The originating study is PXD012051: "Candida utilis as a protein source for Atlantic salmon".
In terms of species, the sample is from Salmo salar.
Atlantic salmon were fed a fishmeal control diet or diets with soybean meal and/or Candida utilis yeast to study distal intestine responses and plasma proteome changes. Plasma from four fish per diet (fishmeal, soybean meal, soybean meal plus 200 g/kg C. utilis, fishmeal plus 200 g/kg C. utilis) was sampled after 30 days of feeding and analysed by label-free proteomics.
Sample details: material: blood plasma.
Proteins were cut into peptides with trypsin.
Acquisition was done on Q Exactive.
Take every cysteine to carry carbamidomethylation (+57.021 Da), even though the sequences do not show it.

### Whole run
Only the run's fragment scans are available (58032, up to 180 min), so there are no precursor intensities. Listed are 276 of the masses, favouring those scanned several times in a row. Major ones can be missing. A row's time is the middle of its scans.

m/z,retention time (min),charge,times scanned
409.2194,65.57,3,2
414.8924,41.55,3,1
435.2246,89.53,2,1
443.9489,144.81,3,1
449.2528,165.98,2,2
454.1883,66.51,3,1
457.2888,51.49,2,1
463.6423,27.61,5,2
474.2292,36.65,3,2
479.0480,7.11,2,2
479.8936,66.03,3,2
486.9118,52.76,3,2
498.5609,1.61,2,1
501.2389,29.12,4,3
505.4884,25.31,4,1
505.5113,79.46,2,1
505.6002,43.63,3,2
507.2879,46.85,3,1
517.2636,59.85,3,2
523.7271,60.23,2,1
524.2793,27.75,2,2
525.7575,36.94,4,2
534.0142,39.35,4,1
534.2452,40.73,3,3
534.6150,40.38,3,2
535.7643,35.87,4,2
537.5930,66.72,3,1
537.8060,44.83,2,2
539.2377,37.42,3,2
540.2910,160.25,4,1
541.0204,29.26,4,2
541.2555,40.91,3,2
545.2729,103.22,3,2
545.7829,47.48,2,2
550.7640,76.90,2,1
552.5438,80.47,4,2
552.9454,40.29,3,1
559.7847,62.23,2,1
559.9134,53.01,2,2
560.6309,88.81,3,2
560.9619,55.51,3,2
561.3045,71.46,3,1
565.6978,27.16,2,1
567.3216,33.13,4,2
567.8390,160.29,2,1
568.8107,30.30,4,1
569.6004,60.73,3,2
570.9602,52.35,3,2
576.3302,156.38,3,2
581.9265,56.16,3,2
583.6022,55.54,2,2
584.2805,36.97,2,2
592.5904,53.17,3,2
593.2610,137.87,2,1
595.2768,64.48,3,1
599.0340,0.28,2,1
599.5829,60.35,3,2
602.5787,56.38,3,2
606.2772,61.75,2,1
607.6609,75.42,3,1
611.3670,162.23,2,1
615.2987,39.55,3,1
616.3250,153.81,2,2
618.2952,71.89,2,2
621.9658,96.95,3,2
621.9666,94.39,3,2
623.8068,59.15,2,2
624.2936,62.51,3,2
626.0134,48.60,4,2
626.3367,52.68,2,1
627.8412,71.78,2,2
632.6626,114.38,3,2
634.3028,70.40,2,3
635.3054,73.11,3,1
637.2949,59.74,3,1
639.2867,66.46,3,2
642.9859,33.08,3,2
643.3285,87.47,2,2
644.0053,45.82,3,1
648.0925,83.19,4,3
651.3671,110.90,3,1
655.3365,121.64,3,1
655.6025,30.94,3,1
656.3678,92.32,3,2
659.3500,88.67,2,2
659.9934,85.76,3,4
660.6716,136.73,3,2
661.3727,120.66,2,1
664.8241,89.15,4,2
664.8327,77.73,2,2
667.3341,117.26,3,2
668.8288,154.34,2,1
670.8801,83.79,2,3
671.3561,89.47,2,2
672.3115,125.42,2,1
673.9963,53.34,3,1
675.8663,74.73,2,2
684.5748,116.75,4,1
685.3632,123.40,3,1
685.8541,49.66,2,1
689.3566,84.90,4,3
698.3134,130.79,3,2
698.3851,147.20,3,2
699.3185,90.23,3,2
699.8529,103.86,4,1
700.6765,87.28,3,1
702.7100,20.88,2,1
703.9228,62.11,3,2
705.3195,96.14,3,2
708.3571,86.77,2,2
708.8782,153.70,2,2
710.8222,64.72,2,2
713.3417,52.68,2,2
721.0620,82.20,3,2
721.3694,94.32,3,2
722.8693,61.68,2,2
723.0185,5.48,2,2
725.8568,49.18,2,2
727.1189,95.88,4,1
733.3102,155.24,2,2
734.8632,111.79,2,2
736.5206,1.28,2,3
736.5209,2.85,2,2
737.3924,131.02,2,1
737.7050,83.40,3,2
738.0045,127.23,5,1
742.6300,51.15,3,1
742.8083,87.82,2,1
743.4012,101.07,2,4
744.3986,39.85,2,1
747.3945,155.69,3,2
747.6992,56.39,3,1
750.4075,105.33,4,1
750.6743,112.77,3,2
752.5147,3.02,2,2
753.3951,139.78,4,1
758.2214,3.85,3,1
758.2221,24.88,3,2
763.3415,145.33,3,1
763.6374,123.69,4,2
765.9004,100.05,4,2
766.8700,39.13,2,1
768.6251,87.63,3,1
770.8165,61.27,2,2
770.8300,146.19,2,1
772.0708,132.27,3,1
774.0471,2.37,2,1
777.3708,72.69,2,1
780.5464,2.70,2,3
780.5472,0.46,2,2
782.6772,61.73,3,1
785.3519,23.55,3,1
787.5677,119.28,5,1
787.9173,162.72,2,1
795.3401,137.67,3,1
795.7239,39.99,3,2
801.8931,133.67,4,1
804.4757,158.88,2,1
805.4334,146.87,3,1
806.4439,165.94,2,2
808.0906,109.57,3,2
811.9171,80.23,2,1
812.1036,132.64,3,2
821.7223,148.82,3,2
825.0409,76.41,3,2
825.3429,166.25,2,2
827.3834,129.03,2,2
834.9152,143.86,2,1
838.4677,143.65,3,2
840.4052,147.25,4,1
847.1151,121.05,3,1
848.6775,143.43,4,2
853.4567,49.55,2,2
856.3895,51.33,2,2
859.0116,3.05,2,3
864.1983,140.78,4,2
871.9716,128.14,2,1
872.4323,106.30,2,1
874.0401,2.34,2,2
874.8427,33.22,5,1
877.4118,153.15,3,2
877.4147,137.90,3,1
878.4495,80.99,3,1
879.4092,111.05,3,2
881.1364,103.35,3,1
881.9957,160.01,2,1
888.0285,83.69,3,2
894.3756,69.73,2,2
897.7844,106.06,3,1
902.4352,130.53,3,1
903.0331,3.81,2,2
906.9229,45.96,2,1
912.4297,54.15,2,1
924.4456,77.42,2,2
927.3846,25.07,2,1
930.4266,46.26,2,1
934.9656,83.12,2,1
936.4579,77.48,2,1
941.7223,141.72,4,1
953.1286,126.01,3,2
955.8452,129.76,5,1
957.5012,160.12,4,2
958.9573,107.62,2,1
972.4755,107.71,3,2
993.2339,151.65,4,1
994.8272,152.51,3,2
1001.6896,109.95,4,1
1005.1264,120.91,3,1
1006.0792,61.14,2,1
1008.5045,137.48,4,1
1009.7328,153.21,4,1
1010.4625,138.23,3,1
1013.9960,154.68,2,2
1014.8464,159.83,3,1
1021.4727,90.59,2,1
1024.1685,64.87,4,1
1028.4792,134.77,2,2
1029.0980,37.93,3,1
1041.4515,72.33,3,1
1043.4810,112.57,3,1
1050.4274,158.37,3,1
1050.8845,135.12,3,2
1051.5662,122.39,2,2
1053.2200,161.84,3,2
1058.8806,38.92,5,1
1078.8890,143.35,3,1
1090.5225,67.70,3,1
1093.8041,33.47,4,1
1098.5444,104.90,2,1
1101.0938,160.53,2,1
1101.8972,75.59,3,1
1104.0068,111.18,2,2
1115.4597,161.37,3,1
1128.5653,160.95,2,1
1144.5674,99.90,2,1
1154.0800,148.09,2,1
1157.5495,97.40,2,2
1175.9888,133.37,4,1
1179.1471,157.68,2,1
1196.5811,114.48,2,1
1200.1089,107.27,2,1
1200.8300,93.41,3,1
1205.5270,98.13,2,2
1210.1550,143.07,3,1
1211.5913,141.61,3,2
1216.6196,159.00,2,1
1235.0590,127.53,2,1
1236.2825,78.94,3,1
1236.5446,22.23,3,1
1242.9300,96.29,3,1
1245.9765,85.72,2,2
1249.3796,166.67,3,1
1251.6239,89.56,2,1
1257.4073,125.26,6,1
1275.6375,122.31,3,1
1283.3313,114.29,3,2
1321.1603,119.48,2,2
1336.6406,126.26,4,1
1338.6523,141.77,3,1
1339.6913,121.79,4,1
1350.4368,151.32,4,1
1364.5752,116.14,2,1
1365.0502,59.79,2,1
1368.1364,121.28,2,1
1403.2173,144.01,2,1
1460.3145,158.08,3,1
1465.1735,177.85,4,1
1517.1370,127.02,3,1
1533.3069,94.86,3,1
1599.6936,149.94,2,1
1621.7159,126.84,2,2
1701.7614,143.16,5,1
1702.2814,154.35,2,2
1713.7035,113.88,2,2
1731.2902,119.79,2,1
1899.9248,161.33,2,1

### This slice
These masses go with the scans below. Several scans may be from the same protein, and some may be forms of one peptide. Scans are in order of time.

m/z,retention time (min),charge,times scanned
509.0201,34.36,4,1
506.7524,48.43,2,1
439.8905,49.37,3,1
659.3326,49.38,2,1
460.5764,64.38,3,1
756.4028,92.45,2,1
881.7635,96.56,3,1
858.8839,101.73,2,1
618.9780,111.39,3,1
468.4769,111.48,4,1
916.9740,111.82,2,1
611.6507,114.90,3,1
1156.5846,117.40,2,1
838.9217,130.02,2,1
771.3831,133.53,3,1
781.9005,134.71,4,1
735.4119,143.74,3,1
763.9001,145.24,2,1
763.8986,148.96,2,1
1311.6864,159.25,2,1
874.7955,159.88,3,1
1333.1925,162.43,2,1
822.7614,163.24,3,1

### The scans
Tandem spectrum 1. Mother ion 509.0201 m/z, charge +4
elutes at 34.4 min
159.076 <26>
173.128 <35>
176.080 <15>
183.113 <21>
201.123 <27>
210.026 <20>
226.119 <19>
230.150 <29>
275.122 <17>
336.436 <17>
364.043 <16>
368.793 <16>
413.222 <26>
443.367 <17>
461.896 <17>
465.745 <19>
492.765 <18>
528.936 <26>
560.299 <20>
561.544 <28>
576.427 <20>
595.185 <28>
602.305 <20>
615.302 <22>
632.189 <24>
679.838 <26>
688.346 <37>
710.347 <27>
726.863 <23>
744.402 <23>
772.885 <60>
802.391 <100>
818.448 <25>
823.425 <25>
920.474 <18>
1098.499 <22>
Leading candidate: ASVTKWSINNKNQFHTR via the M+2 peak
Est. probability: 99%
Alternative assignments: nothing close
Source protein: Complement C3 (LOC106595495, A0A1S3QRL5)
Fragment ions: b2 at 159.076; a3 at 230.150; y3 at 413.222; y7(2+) at 465.745; y11(2+) at 679.838; y5 at 688.346; y12(2+) at 772.885; y6 at 802.391

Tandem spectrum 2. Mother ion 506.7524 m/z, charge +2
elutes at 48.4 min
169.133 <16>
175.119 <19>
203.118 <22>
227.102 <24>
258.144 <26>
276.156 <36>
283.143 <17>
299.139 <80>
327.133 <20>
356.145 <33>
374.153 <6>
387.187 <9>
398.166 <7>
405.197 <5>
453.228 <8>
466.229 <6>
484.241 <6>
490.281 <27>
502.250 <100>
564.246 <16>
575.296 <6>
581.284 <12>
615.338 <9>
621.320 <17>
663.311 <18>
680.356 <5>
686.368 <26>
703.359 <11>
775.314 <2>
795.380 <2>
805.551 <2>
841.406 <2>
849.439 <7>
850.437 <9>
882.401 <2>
Leading candidate: YYALPEEK
Est. probability: 99%
Alternative assignments: nothing close
Source protein: Complement C3 (LOC106595495, A0A1S3QRL5)
Fragment ions: int. PE at 227.102; y2-H2O at 258.144; y2 at 276.156; a2 at 299.139; b2 at 327.133; int. PEE at 356.145; y3-H2O at 387.187; b3 at 398.166; y3 at 405.197; y4-H2O at 484.241; y4 at 502.250; y5 at 615.338; y6 at 686.368; y7 at 849.439

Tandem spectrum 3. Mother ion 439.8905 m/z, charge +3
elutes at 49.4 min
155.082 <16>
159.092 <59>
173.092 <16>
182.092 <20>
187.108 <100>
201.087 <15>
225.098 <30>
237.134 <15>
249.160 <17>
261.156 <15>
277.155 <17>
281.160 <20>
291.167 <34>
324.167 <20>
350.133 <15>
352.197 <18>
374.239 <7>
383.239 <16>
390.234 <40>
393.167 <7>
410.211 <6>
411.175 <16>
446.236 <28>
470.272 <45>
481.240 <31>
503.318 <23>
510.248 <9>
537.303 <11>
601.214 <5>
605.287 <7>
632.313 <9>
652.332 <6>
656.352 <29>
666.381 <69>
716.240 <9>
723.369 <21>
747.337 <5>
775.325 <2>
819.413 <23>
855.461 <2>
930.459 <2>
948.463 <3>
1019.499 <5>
Leading candidate: QAVAEYWSHVK
Est. probability: 99%
Alternative assignments: nothing close
Source protein: Complement C3 (LOC106595495, A0A1S3QRL5)
Fragment ions: immonium W at 159.092; b2-H2O at 182.092; b3-H2O at 281.160; int. SHV at 324.167; b4-H2O at 352.197; y3 at 383.239; int. WSH-H2O at 393.167; y6(2+) at 410.211; int. WSH at 411.175; y4 at 470.272; b5-H2O at 481.240; y8(2+) at 510.248; y5 at 656.352; y6 at 819.413; y7-H2O at 930.459; y7 at 948.463; y8 at 1019.499

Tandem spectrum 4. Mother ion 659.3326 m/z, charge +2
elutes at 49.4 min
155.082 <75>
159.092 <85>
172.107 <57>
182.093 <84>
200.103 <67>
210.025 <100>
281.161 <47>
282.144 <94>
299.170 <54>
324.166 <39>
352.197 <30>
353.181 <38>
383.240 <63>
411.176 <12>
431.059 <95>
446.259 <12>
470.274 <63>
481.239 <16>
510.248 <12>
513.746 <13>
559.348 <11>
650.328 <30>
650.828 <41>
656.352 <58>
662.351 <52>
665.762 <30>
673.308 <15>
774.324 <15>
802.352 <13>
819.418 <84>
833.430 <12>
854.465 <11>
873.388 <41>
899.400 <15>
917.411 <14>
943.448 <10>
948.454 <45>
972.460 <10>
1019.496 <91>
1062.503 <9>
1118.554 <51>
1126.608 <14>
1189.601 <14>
The same neutral mass as scan 3, in a different charge state and at about the same time. Shared peaks include that scan's y3, y4, y5, y6, y7, y8 and y8(2+).
Leading candidate: QAVAEYWSHVK
Est. probability: 99%
Alternative assignments: nothing close
Source protein: Complement C3 (LOC106595495, A0A1S3QRL5)
Fragment ions: immonium W at 159.092; a2 at 172.107; b2-H2O at 182.093; b2 at 200.103; b3-H2O at 281.161; b3-NH3 at 282.144; b3 at 299.170; int. SHV at 324.166; b4-H2O at 352.197; b4-NH3 at 353.181; y3 at 383.240; int. WSH at 411.176; y4 at 470.274; b5-H2O at 481.239; y8(2+) at 510.248; precursor-H2O(2+) at 650.328; precursor-NH3(2+) at 650.828; y5 at 656.352; y6 at 819.418; b8-H2O at 917.411; y7 at 948.454; y8 at 1019.496; y9 at 1118.554; y10 at 1189.601

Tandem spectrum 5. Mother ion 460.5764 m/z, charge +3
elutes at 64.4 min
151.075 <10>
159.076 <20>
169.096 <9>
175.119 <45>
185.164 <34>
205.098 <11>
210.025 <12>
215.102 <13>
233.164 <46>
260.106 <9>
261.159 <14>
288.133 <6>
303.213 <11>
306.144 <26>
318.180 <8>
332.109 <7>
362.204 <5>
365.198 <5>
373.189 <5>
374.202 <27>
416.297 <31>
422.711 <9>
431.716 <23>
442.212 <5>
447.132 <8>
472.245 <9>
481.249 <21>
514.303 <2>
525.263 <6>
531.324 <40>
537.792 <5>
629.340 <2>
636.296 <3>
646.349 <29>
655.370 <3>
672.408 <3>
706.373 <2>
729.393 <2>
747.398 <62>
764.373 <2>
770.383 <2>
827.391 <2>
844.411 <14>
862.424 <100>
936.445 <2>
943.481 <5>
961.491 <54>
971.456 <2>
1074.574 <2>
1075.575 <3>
Leading candidate: TGFIVDTDDLKR
Est. probability: 99%
Alternative assignments: nothing close
Source protein: Complement C3 (LOC106595495, A0A1S3QRL5)
Fragment ions: b2 at 159.076; y1 at 175.119; int. GF at 205.098; int. VD at 215.102; int. FI-CO at 233.164; int. FI at 261.159; b3-H2O at 288.133; y2 at 303.213; b3 at 306.144; int. GFI at 318.180; int. DTD at 332.109; y6-H2O(2+) at 365.198; y6(2+) at 374.202; y3 at 416.297; y7-H2O(2+) at 422.711; y7(2+) at 431.716; int. DTDD at 447.132; y8-H2O(2+) at 472.245; y8(2+) at 481.249; y4 at 531.324; y9(2+) at 537.792; y5 at 646.349; y6-H2O at 729.393; y6 at 747.398; y7-H2O at 844.411; y7 at 862.424; y8-H2O at 943.481; y8 at 961.491; y9 at 1074.574; y9+i at 1075.575

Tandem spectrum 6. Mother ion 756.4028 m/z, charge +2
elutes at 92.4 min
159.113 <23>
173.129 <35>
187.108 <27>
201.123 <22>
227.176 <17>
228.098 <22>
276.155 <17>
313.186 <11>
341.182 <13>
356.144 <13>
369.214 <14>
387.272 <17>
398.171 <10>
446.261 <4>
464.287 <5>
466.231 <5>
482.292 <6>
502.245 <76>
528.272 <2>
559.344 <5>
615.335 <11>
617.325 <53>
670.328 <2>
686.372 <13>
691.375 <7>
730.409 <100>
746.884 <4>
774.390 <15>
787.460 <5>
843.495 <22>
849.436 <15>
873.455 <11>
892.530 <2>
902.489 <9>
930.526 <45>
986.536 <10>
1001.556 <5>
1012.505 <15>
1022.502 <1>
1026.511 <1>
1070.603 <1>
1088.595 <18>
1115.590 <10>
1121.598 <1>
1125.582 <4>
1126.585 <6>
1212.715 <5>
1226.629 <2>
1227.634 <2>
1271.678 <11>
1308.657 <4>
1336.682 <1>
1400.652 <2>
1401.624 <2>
Relative to scan 2, this peptide measures about 499.30 Da heavier. Recurring here: that scan's y2, y5, y6 and y7.
Leading candidate: SVVTLYYALPEEK
Est. probability: 99%
Alternative assignments: nothing close
Source protein: Complement C3 (LOC106595495, A0A1S3QRL5)
Fragment ions: a2 at 159.113; b2 at 187.108; y2 at 276.155; int. PEE at 356.144; b4-H2O at 369.214; int. YYA at 398.171; b5-H2O at 482.292; y5 at 615.335; y6 at 686.372; y7 at 849.436; y8 at 1012.505; y9 at 1125.582; y10 at 1226.629; y10+i at 1227.634

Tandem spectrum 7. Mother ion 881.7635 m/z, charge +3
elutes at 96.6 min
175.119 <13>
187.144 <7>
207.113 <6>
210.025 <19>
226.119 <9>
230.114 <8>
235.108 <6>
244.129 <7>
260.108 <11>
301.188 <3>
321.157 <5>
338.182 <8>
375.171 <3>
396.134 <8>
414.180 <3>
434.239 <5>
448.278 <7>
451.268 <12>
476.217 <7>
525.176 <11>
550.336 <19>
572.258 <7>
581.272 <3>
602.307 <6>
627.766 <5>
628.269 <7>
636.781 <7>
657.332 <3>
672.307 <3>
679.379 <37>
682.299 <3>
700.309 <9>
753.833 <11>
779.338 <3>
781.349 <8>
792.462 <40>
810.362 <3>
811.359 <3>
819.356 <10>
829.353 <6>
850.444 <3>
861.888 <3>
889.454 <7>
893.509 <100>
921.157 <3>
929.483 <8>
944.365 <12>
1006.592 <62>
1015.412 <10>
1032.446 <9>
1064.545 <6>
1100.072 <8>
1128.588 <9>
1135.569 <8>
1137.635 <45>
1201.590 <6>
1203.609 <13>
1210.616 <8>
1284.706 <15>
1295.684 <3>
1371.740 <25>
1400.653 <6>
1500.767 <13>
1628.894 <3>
Leading candidate: MDKTSHEDAKESFMLTIEVLYR
Est. probability: 99%
Alternative assignments: nothing close
Source protein: Complement C3 (LOC106595495, A0A1S3QRL5)
Fragment ions: y1 at 175.119; int. SF-CO at 207.113; int. SF at 235.108; int. DK at 244.129; y2-NH3 at 321.157; y2 at 338.182; b3 at 375.171; y3-NH3 at 434.239; y3 at 451.268; b4 at 476.217; y4 at 550.336; b10(2+) at 572.258; b11-H2O(2+) at 627.766; b11-NH3(2+) at 628.269; b11(2+) at 636.781; y5 at 679.379; b6-H2O at 682.299; b6 at 700.309; b13(2+) at 753.833; y6 at 792.462; b14(2+) at 819.356; b7 at 829.353; y7 at 893.509; b8 at 944.365; y8 at 1006.592; b9 at 1015.412; y9 at 1137.635; y10 at 1284.706; y11 at 1371.740; y12 at 1500.767; y13 at 1628.894

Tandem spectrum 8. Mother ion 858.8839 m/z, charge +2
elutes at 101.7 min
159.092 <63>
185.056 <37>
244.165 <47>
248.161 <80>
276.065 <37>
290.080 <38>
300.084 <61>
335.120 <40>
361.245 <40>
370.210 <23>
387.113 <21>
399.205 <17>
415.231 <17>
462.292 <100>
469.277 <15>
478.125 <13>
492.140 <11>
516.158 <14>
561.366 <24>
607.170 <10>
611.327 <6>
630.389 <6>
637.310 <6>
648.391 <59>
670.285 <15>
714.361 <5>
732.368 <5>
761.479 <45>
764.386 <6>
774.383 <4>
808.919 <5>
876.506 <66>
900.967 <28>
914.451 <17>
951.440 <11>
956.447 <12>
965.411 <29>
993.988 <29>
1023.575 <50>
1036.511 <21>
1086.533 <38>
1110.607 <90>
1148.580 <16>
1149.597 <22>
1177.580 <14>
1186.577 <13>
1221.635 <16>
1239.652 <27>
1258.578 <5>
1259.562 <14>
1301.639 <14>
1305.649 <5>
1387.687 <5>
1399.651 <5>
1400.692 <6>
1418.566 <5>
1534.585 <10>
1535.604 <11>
Leading candidate: DSDCESFDLSVTLTK
Est. probability: 99%
Alternative assignments: nothing close
Source protein: Complement C3 (LOC106595495, A0A1S3QRL5)
Fragment ions: b2-H2O at 185.056; y2 at 248.161; int. DC at 276.065; int. CE at 290.080; b3-H2O at 300.084; y3 at 361.245; y4 at 462.292; b4 at 478.125; int. SDCE at 492.140; y5 at 561.366; b5 at 607.170; y11-H2O(2+) at 611.327; y6-H2O at 630.389; y6 at 648.391; y7 at 761.479; y8 at 876.506; y9 at 1023.575; y10 at 1110.607; y11-H2O at 1221.635; y11 at 1239.652

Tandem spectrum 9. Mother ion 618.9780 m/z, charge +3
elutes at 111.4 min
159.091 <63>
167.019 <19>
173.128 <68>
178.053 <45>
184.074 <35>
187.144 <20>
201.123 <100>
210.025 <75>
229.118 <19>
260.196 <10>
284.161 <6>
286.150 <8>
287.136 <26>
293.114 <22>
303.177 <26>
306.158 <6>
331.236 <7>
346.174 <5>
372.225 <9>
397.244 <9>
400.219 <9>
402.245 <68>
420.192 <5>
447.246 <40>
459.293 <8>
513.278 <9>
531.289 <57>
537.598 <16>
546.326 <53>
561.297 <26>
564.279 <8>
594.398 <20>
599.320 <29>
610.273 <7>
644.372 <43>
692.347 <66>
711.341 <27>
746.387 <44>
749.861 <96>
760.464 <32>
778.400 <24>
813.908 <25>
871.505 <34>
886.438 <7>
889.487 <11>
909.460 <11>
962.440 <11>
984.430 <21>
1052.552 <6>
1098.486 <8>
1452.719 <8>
Leading candidate: DLKDFDLDINLEVAGR with a sodium ion in place of a proton (+21.982 Da) (unlocalised)
Est. probability: 90%
Alternative assignments: nothing close
Source protein: Complement C3 (LOC106595495, A0A1S3QRL5)
Fragment ions: a2 at 201.123; b2 at 229.118; y3-NH3 at 286.150; y3 at 303.177; y4 at 402.245; y5-H2O at 513.278; y5 at 531.289; y10(2+) at 561.297; y6 at 644.372; y12(2+) at 692.347; y13(2+) at 749.861; y14(2+) at 813.908; y8 at 871.505; b8 at 984.430

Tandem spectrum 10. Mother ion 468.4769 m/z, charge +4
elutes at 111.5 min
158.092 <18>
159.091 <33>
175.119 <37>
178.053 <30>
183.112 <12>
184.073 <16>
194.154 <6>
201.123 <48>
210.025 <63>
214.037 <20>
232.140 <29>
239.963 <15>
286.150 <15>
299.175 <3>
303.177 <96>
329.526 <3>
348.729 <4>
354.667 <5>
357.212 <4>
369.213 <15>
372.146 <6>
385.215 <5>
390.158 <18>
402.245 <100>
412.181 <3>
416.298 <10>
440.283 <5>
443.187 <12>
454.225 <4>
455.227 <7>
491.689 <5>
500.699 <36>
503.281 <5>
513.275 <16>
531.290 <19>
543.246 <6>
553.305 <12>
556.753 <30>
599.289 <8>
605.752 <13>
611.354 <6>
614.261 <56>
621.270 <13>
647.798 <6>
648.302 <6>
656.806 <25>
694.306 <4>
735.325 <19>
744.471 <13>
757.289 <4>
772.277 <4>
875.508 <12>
Compared with scan 9, this peptide measures about 15.97 Da heavier. Shared peaks include that scan's y3, y4 and y5.
Leading candidate: DLKDFDLDINLEVAGR, carrying a calcium ion in place of two protons (+37.947 Da) at an undetermined site
Est. probability: 90%
Alternative assignments: nothing close
Source protein: Complement C3 (LOC106595495, A0A1S3QRL5)
Fragment ions: y1-NH3 at 158.092; y1 at 175.119; a2 at 201.123; y2 at 232.140; y3-NH3 at 286.150; y3 at 303.177; b3 at 357.212; y4-NH3 at 385.215; y4 at 402.245; b7(2+) at 443.187; b8-H2O(2+) at 491.689; b8(2+) at 500.699; y5-H2O at 513.275; y5 at 531.290; b10-NH3(2+) at 605.752; b10(2+) at 614.261; b12(2+) at 735.325; b6 at 772.277

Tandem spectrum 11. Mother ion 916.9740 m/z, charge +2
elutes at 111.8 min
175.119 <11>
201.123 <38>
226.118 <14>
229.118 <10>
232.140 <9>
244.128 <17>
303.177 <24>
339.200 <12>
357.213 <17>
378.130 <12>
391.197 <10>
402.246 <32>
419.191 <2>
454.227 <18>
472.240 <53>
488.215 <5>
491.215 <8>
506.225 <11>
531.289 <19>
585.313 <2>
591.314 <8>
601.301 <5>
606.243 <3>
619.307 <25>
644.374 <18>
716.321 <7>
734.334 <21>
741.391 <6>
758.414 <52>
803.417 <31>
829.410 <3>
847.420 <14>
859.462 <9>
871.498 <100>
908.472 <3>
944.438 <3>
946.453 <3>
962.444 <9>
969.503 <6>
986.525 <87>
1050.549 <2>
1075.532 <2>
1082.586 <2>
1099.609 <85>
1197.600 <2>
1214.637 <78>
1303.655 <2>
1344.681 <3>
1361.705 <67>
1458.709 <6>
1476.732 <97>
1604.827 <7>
Compared with scan 9, the neutral mass is about 21.98 Da lighter. Shared peaks include scan 9's b2, y3, y4, y5, y6 and y8. Shifted by that mass: that scan's b8 to 962.444.
Leading candidate: DLKDFDLDINLEVAGR
Est. probability: 99%
Alternative assignments: nothing close
Source protein: Complement C3 (LOC106595495, A0A1S3QRL5)
Fragment ions: y1 at 175.119; a2 at 201.123; b2 at 229.118; y2 at 232.140; int. KD at 244.128; y3 at 303.177; b3-H2O at 339.200; b3 at 357.213; int. DFD at 378.130; int. KDF at 391.197; y4 at 402.246; b4-H2O at 454.227; b4 at 472.240; int. DFDL at 491.215; int. KDFD at 506.225; y5 at 531.289; a5 at 591.314; b5-H2O at 601.301; b5 at 619.307; y6 at 644.374; b6-H2O at 716.321; b6 at 734.334; y7-NH3 at 741.391; y7 at 758.414; b7-H2O at 829.410; b7 at 847.420; y15(2+) at 859.462; y8 at 871.498; b8-H2O at 944.438; b8 at 962.444; y9-NH3 at 969.503; y9 at 986.525; b9 at 1075.532; y10-NH3 at 1082.586; y10 at 1099.609; y11-NH3 at 1197.600; y11 at 1214.637; y12-NH3 at 1344.681; y12 at 1361.705; y13-H2O at 1458.709; y13 at 1476.732; y14 at 1604.827

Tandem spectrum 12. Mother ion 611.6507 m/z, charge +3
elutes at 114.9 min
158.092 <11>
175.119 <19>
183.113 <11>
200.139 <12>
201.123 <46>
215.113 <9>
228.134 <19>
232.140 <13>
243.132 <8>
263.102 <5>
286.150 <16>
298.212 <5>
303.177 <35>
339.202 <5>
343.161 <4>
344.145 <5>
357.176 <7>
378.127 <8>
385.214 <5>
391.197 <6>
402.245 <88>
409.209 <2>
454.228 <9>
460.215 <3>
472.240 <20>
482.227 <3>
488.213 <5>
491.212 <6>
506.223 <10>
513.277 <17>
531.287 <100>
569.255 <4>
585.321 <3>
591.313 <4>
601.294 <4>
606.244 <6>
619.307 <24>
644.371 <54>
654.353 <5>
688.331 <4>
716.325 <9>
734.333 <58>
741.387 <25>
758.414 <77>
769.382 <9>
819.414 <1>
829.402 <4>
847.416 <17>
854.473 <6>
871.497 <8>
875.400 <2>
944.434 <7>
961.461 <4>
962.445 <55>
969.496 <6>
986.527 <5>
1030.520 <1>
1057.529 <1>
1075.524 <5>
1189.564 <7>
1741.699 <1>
The same neutral mass as scan 11, at another charge, but 3 min later. The peaks in common include that scan's y2, y3, y4, y5, y6, y7, y8 and y9.
Leading candidate: DLKDFDLDINLEVAGR
Est. probability: 99%
Alternative assignments: nothing close
Source protein: Complement C3 (LOC106595495, A0A1S3QRL5)
Fragment ions: y1-NH3 at 158.092; y1 at 175.119; int. IN-CO at 200.139; a2 at 201.123; y2-NH3 at 215.113; int. IN at 228.134; y2 at 232.140; int. LE at 243.132; int. DF at 263.102; y3-NH3 at 286.150; y3 at 303.177; b3-H2O at 339.202; int. DIN at 343.161; int. DLD at 344.145; int. NLE at 357.176; int. DFD at 378.127; y4-NH3 at 385.214; int. KDF at 391.197; y4 at 402.245; b4-H2O at 454.228; b4 at 472.240; int. DFDL at 491.212; int. KDFD at 506.223; y5-H2O at 513.277; y5 at 531.287; a5 at 591.313; b5-H2O at 601.294; b5 at 619.307; y6 at 644.371; b6-H2O at 716.325; b6 at 734.333; y7-NH3 at 741.387; y7 at 758.414; b7-H2O at 829.402; b7 at 847.416; y8-NH3 at 854.473; y8 at 871.497; b8-H2O at 944.434; b8 at 962.445; y9-NH3 at 969.496; y9 at 986.527; b9 at 1075.524; b10 at 1189.564

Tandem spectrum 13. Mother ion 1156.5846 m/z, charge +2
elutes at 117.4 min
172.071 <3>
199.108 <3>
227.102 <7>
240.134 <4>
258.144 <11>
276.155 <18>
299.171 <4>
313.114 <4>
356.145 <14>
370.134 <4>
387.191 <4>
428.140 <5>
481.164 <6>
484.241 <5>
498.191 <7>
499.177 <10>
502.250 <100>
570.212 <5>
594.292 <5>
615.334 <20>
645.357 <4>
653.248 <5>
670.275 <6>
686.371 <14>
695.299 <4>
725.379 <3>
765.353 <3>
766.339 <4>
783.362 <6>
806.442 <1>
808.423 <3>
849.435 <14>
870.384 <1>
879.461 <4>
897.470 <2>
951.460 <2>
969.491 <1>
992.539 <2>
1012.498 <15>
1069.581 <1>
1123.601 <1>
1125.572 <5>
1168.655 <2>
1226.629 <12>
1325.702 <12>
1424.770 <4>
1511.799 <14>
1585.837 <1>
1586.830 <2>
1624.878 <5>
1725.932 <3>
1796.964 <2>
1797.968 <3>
Relative to scan 6, the neutral mass is about 800.36 Da heavier. Recurring here: that scan's y2, y5, y6, y7, y8, y9 and y10.
Leading candidate: ASGNGEATLSVVTLYYALPEEK
Est. probability: 99%
Alternative assignments: nothing close
Source protein: Complement C3 (LOC106595495, A0A1S3QRL5)
Fragment ions: int. GN at 172.071; int. PE-CO at 199.108; int. PE at 227.102; y2-H2O at 258.144; y2 at 276.155; b4-NH3 at 313.114; int. PEE at 356.145; b5-NH3 at 370.134; y3-H2O at 387.191; y4-H2O at 484.241; b6-H2O at 498.191; b6-NH3 at 499.177; y4 at 502.250; b7-NH3 at 570.212; y5 at 615.334; b8-H2O at 670.275; y6 at 686.371; b9-H2O at 783.362; y7 at 849.435; y8 at 1012.498; y9 at 1125.572; y10 at 1226.629; y11 at 1325.702; y12 at 1424.770; y13 at 1511.799; y14 at 1624.878; y15 at 1725.932; y16 at 1796.964; y16+i at 1797.968

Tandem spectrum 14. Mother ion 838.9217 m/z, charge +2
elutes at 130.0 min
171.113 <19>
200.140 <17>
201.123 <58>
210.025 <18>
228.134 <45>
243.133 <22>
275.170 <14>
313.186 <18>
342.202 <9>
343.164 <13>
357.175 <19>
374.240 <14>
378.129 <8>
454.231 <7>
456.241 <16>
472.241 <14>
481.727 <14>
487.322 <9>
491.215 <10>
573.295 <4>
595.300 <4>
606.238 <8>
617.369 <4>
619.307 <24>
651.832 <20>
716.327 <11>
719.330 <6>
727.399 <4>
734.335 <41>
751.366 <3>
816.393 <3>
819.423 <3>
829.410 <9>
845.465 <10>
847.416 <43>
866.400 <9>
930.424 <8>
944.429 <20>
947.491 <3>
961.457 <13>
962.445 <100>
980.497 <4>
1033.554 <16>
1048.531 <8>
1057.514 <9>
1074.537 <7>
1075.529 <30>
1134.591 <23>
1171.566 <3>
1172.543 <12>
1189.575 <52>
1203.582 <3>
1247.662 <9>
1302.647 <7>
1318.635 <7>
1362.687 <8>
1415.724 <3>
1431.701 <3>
Relative to scan 12, this peptide measures about 156.10 Da lighter. The peaks in common include scan 12's b4, b5, b6, b7, b8, b9 and b10.
Leading candidate: DLKDFDLDINLEVAG
Est. probability: 99%
Alternative assignments: nothing close
Source protein: Complement C3 (LOC106595495, A0A1S3QRL5)
Fragment ions: int. VA at 171.113; a2 at 201.123; y3-H2O at 228.134; int. LE at 243.133; int. LDI at 342.202; int. DIN at 343.164; y4-H2O at 357.175; int. DFD at 378.129; b4-H2O at 454.231; b4 at 472.241; b8(2+) at 481.727; int. DFDL at 491.215; b5 at 619.307; b11(2+) at 651.832; b6-H2O at 716.327; b6 at 734.335; a7 at 819.423; b7-H2O at 829.410; b7 at 847.416; b8-H2O at 944.429; b8 at 962.445; b9-H2O at 1057.514; b9 at 1075.529; b10-H2O at 1171.566; b10-NH3 at 1172.543; b10 at 1189.575; b11 at 1302.647; b12 at 1431.701

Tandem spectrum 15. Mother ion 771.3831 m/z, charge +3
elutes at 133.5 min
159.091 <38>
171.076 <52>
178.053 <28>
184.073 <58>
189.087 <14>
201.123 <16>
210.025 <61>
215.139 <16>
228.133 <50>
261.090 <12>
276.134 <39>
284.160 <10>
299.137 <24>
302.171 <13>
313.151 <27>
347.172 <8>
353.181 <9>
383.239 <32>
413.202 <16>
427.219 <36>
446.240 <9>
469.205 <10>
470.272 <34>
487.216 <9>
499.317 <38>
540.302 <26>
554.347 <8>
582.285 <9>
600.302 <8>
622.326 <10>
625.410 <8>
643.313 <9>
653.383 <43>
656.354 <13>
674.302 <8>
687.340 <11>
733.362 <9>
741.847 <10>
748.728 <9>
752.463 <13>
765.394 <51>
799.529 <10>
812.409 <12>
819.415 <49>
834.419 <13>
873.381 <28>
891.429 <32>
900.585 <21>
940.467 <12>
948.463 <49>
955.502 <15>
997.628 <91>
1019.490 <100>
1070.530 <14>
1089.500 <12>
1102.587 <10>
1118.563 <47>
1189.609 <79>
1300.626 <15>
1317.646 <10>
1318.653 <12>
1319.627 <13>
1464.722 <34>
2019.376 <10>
Compared with scan 4, the neutral mass is about 994.48 Da heavier. The peaks in common include scan 4's y3, y4, y5, y6, y7, y8, y9 and y10.
Leading candidate: STQSTIMVFQAVAEYWSHVK
Est. probability: 99%
Alternative assignments: nothing close
Source protein: Complement C3 (LOC106595495, A0A1S3QRL5)
Fragment ions: immonium W at 159.091; b2-H2O at 171.076; b2 at 189.087; int. TI at 215.139; int. FQ at 276.134; int. STI-H2O at 284.160; b3-H2O at 299.137; int. STI at 302.171; int. FQA at 347.172; y3 at 383.239; int. VFQA at 446.240; y4 at 470.272; b5-H2O at 487.216; b6-H2O at 600.302; y5 at 656.354; precursor-H2O(3+) at 765.394; y6 at 819.415; y7 at 948.463; y8 at 1019.490; y9 at 1118.563; y10 at 1189.609; y11-NH3 at 1300.626; y11 at 1317.646; y11+i at 1318.653; y12 at 1464.722

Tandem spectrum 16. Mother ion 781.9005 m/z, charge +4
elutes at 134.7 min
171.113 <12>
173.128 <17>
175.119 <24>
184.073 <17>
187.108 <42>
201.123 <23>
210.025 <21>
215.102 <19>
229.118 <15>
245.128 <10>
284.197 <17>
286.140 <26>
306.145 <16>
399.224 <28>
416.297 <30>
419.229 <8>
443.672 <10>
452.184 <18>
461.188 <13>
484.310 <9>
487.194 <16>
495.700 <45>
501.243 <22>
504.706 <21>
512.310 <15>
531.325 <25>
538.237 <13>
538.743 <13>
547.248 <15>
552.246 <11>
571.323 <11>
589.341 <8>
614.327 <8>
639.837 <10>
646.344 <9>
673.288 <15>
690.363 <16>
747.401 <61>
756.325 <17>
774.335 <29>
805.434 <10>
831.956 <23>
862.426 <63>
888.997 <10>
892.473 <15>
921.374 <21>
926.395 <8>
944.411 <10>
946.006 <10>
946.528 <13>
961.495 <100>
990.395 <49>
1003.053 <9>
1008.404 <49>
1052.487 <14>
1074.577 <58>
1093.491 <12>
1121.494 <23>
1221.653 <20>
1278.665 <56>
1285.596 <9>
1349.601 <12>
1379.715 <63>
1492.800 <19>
Against scan 5, the neutral mass is about 1744.87 Da heavier. The peaks in common include scan 5's y1, y3, y4, y5, y6, y7, y8 and y9.
Leading candidate: NSERDATM(+15.99)SILDIGLLTGFIVDTDDLKR
Est. probability: 99%
Alternative assignments: nothing close
Source protein: Complement C3 (LOC106595495, A0A1S3QRL5)
Fragment ions: int. IG at 171.113; int. SI-CO at 173.128; y1 at 175.119; b2-H2O at 184.073; int. VD-CO at 187.108; int. SI at 201.123; int. VD at 215.102; int. LD at 229.118; int. IGL at 284.197; int. DIG at 286.140; int. TGF at 306.145; int. LDIG at 399.224; y3 at 416.297; int. LTGF at 419.229; b8-H2O(2+) at 452.184; b8(2+) at 461.188; b9-H2O(2+) at 495.700; b9(2+) at 504.706; y4 at 531.325; b10-H2O(2+) at 552.246; y11(2+) at 639.837; y5 at 646.344; b6 at 673.288; y12(2+) at 690.363; y6 at 747.401; b7-H2O at 756.325; b7 at 774.335; y15(2+) at 831.956; y7 at 862.426; b8 at 921.374; b9-CH4SO at 944.411; y17(2+) at 946.006; y8 at 961.495; b9-H2O at 990.395; b9 at 1008.404; y9 at 1074.577; a10 at 1093.491; b10 at 1121.494; y10 at 1221.653; y11 at 1278.665; b12-CH4SO at 1285.596; b12 at 1349.601; y12 at 1379.715; y13 at 1492.800

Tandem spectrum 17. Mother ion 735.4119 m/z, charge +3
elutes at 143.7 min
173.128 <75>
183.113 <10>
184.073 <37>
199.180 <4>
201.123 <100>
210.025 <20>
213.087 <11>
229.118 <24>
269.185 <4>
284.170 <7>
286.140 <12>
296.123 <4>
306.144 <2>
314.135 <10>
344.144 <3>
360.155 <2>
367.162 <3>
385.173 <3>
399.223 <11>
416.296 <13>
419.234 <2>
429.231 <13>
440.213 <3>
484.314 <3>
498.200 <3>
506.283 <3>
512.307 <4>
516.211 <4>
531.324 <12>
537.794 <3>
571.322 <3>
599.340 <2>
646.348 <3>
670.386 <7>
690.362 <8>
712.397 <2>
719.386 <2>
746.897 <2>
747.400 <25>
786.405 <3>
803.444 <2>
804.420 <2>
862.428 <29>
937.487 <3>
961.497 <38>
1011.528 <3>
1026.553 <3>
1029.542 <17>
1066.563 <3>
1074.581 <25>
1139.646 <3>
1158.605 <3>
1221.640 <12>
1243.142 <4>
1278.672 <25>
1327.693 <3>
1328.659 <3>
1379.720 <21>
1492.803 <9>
Relative to scan 5, this peptide measures about 824.51 Da heavier. The peaks in common include that scan's y3, y4, y5, y6, y7, y8, y9 and y9(2+).
Leading candidate: SILDIGLLTGFIVDTDDLKR
Est. probability: 99%
Alternative assignments: nothing close
Source protein: Complement C3 (LOC106595495, A0A1S3QRL5)
Fragment ions: a2 at 173.128; b2-H2O at 183.113; b2 at 201.123; int. LD at 229.118; int. DIG at 286.140; int. TGF at 306.144; int. DDL at 344.144; int. LDIG at 399.223; y3 at 416.296; b4 at 429.231; y4 at 531.324; y9(2+) at 537.794; b6 at 599.340; y5 at 646.348; y12(2+) at 690.362; y13(2+) at 746.897; y6 at 747.400; y14(2+) at 803.444; y7 at 862.428; y17-NH3(2+) at 937.487; y8 at 961.497; y9 at 1074.581; y10 at 1221.640; y11 at 1278.672; y12 at 1379.720; y13 at 1492.803

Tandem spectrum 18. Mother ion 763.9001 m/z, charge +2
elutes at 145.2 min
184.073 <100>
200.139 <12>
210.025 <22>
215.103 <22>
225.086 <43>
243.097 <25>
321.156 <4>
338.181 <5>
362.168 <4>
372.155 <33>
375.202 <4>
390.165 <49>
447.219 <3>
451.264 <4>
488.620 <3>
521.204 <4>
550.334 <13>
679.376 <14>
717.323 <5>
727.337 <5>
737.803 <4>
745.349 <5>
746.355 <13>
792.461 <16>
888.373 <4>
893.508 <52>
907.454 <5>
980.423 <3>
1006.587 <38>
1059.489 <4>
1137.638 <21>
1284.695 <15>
Relative to scan 7, this peptide measures about 1116.48 Da lighter. Recurring here: scan 7's y3, y4, y5, y6, y7, y8, y9 and y10.
Leading candidate: (+26.02)-ESFMLTIEVLYR
Est. probability: 90%
Alternative assignments: nothing close
Source protein: Complement C3 (LOC106595495, A0A1S3QRL5)
Fragment ions: a2 at 215.103; b2-H2O at 225.086; b2 at 243.097; y2-NH3 at 321.156; y2 at 338.181; a3 at 362.168; b3-H2O at 372.155; b3 at 390.165; y3 at 451.264; b4 at 521.204; y4 at 550.334; y5 at 679.376; b6-H2O at 717.323; y6 at 792.461; y7 at 893.508; y8 at 1006.587; y9 at 1137.638; y10 at 1284.695

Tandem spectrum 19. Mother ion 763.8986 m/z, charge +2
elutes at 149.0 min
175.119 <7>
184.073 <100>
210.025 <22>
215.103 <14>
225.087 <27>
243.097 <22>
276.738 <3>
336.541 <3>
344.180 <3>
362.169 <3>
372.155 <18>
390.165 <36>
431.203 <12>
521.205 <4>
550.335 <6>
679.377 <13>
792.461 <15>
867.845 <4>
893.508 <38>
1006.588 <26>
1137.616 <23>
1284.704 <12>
The same precursor as scan 18, but 4 min later. The peaks in common include that scan's b3, b4, y4, y5, y6, y7, y8 and y10.
Leading candidate: (+26.02)-ESFMLTIEVLYR
Est. probability: 90%
Alternative assignments: nothing close
Source protein: Complement C3 (LOC106595495, A0A1S3QRL5)
Fragment ions: y1 at 175.119; a2 at 215.103; b2-H2O at 225.087; b2 at 243.097; int. TIE at 344.180; a3 at 362.169; b3-H2O at 372.155; b3 at 390.165; b4 at 521.205; y4 at 550.335; y5 at 679.377; y6 at 792.461; y7 at 893.508; y8 at 1006.588; y10 at 1284.704

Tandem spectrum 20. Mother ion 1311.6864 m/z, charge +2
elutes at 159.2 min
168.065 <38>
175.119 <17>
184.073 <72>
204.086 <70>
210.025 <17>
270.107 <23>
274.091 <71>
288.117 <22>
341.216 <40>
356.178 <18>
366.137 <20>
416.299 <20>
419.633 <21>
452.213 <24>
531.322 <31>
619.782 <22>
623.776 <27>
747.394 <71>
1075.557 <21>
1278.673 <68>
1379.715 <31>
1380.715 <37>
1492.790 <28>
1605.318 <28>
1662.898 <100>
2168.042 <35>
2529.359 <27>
Compared with scan 17, the neutral mass is about 418.14 Da heavier. Recurring here: scan 17's y3, y4, y6, y11, y12 and y13.
Leading candidate: DATMSILDIGLLTGFIVDTDDLKR
Est. probability: 90%
Alternative assignments: nothing close
Source protein: Complement C3 (LOC106595495, A0A1S3QRL5)
Fragment ions: y1 at 175.119; b3-H2O at 270.107; b3 at 288.117; y3 at 416.299; y4 at 531.322; y6 at 747.394; y11 at 1278.673; y12 at 1379.715; y12+i at 1380.715; y13 at 1492.790; y15 at 1662.898

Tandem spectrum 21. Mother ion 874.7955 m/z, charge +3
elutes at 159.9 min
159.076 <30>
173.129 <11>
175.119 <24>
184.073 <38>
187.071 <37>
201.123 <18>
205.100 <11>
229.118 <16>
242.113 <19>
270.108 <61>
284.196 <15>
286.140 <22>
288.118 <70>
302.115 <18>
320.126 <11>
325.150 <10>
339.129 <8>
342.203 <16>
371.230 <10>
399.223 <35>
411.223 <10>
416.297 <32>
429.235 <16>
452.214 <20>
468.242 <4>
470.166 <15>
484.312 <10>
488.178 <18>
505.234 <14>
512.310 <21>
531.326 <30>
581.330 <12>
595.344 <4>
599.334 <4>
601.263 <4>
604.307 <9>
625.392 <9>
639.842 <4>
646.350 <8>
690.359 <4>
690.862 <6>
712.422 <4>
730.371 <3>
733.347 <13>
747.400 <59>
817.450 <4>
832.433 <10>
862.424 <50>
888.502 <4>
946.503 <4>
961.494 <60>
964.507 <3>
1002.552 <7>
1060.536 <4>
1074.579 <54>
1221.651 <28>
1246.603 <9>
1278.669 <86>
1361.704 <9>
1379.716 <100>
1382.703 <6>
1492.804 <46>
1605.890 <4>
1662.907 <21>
The same neutral mass as scan 20, in a different charge state. Shared peaks include scan 20's y1, y3, y4, y6, y11, y12, y13 and y15.
Leading candidate: DATMSILDIGLLTGFIVDTDDLKR
Est. probability: 99%
Alternative assignments: nothing close
Source protein: Complement C3 (LOC106595495, A0A1S3QRL5)
Fragment ions: a2 at 159.076; int. SI-CO at 173.129; y1 at 175.119; b2 at 187.071; int. SI at 201.123; int. LD at 229.118; b3-H2O at 270.108; int. IGL at 284.196; int. DIG at 286.140; b3 at 288.118; int. TMS-H2O at 302.115; int. TMS at 320.126; int. ILD at 342.203; int. LDIG at 399.223; y3 at 416.297; int. SILD at 429.235; b5-H2O at 488.178; y4 at 531.326; b6-H2O at 601.263; y11(2+) at 639.842; y5 at 646.350; y12(2+) at 690.359; y12(2+)+i at 690.862; y6-NH3 at 730.371; y6 at 747.400; y7 at 862.424; y16(2+) at 888.502; y8 at 961.494; y18(2+) at 1002.552; y9 at 1074.579; y10 at 1221.651; y11 at 1278.669; y12-H2O at 1361.704; y12 at 1379.716; y13 at 1492.804; y14 at 1605.890; y15 at 1662.907

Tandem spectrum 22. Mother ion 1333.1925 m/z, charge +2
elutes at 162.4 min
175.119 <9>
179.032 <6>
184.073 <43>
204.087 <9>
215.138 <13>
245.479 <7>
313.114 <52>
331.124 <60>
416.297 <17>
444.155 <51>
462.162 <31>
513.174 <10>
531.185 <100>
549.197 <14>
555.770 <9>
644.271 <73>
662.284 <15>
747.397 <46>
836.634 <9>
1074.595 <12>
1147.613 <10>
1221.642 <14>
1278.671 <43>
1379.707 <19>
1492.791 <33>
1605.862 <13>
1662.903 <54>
Relative to scan 21, the neutral mass is about 43.01 Da heavier. Recurring here: scan 21's y6, y9, y10, y11, y12, y13, y14 and y15. Moved by the same mass: scan 21's b3 to 331.124.
Leading candidate: (+43.01)-DATMSILDIGLLTGFIVDTDDLKR
Est. probability: 90%
Alternative assignments: nothing close
Source protein: Complement C3 (LOC106595495, A0A1S3QRL5)
Fragment ions: y1 at 175.119; int. LT at 215.138; b3-H2O at 313.114; b3 at 331.124; y3 at 416.297; b4-H2O at 444.155; b4 at 462.162; b5-H2O at 531.185; b5 at 549.197; b6-H2O at 644.271; b6 at 662.284; y6 at 747.397; y9 at 1074.595; y10 at 1221.642; y11 at 1278.671; y12 at 1379.707; y13 at 1492.791; y14 at 1605.862; y15 at 1662.903

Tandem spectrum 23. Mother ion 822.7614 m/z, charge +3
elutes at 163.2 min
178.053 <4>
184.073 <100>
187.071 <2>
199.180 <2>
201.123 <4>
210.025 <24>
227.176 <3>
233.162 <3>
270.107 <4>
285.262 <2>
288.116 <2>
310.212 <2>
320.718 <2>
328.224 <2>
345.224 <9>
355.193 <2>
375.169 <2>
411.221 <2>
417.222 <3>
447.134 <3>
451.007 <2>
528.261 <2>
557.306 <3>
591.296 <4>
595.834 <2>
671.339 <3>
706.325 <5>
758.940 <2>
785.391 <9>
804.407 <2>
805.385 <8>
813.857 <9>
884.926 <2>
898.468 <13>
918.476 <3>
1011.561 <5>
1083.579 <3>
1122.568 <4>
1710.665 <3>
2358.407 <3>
Compared with scan 20, this peptide measures about 156.10 Da lighter. Recurring here: scan 20's b3. Moved by the same mass: that scan's y6 to 591.296 (y5 here), y11 to 1122.568 (y10 here).
Leading candidate: DATMSILDIGLLTGFIVDTDDLK
Est. probability: 90%
Alternative assignments: nothing close
Source protein: Complement C3 (LOC106595495, A0A1S3QRL5)
Fragment ions: b2 at 187.071; b3-H2O at 270.107; b3 at 288.116; y5 at 591.296; y6 at 706.325; y7 at 805.385; y8 at 918.476; y10 at 1122.568

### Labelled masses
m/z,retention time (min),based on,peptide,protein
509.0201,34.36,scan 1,ASVTKWSINNKNQFHTR via the M+2 peak,Complement C3 (A0A1S3QRL5)
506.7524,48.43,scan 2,YYALPEEK,Complement C3 (A0A1S3QRL5)
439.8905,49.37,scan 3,QAVAEYWSHVK,Complement C3 (A0A1S3QRL5)
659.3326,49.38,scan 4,QAVAEYWSHVK,Complement C3 (A0A1S3QRL5)
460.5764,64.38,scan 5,TGFIVDTDDLKR,Complement C3 (A0A1S3QRL5)
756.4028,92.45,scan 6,SVVTLYYALPEEK,Complement C3 (A0A1S3QRL5)
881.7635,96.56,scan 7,MDKTSHEDAKESFMLTIEVLYR,Complement C3 (A0A1S3QRL5)
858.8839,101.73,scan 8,DSDCESFDLSVTLTK,Complement C3 (A0A1S3QRL5)
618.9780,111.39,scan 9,DLKDFDLDINLEVAGR with a sodium ion in place of a proton (+21.982 Da); the site is not settled,Complement C3 (A0A1S3QRL5)
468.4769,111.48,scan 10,"DLKDFDLDINLEVAGR, carrying a calcium ion in place of two protons (+37.947 Da) at an undetermined site",Complement C3 (A0A1S3QRL5)
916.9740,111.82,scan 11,DLKDFDLDINLEVAGR,Complement C3 (A0A1S3QRL5)
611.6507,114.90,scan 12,DLKDFDLDINLEVAGR,Complement C3 (A0A1S3QRL5)
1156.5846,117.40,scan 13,ASGNGEATLSVVTLYYALPEEK,Complement C3 (A0A1S3QRL5)
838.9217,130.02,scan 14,DLKDFDLDINLEVAG,Complement C3 (A0A1S3QRL5)
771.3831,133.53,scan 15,STQSTIMVFQAVAEYWSHVK,Complement C3 (A0A1S3QRL5)
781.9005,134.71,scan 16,NSERDATM(+15.99)SILDIGLLTGFIVDTDDLKR,Complement C3 (A0A1S3QRL5)
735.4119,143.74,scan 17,SILDIGLLTGFIVDTDDLKR,Complement C3 (A0A1S3QRL5)
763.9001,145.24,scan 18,(+26.02)-ESFMLTIEVLYR,Complement C3 (A0A1S3QRL5)
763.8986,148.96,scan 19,(+26.02)-ESFMLTIEVLYR,Complement C3 (A0A1S3QRL5)
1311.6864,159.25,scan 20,DATMSILDIGLLTGFIVDTDDLKR,Complement C3 (A0A1S3QRL5)
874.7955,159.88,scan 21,DATMSILDIGLLTGFIVDTDDLKR,Complement C3 (A0A1S3QRL5)
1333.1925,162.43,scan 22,(+43.01)-DATMSILDIGLLTGFIVDTDDLKR,Complement C3 (A0A1S3QRL5)
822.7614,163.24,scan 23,DATMSILDIGLLTGFIVDTDDLK,Complement C3 (A0A1S3QRL5)

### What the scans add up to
- Scans 1, 2, 3, 4, 5, 6, 7, 8, 9, 10, 11, 12, 13, 14, 15, 16, 17, 18, 19, 20, 21, 22 and 23: 16 peptides of Complement C3 (LOC106595495, A0A1S3QRL5). These scans cover residues 1267-1319 and 1334-1420 of its 1664 residues.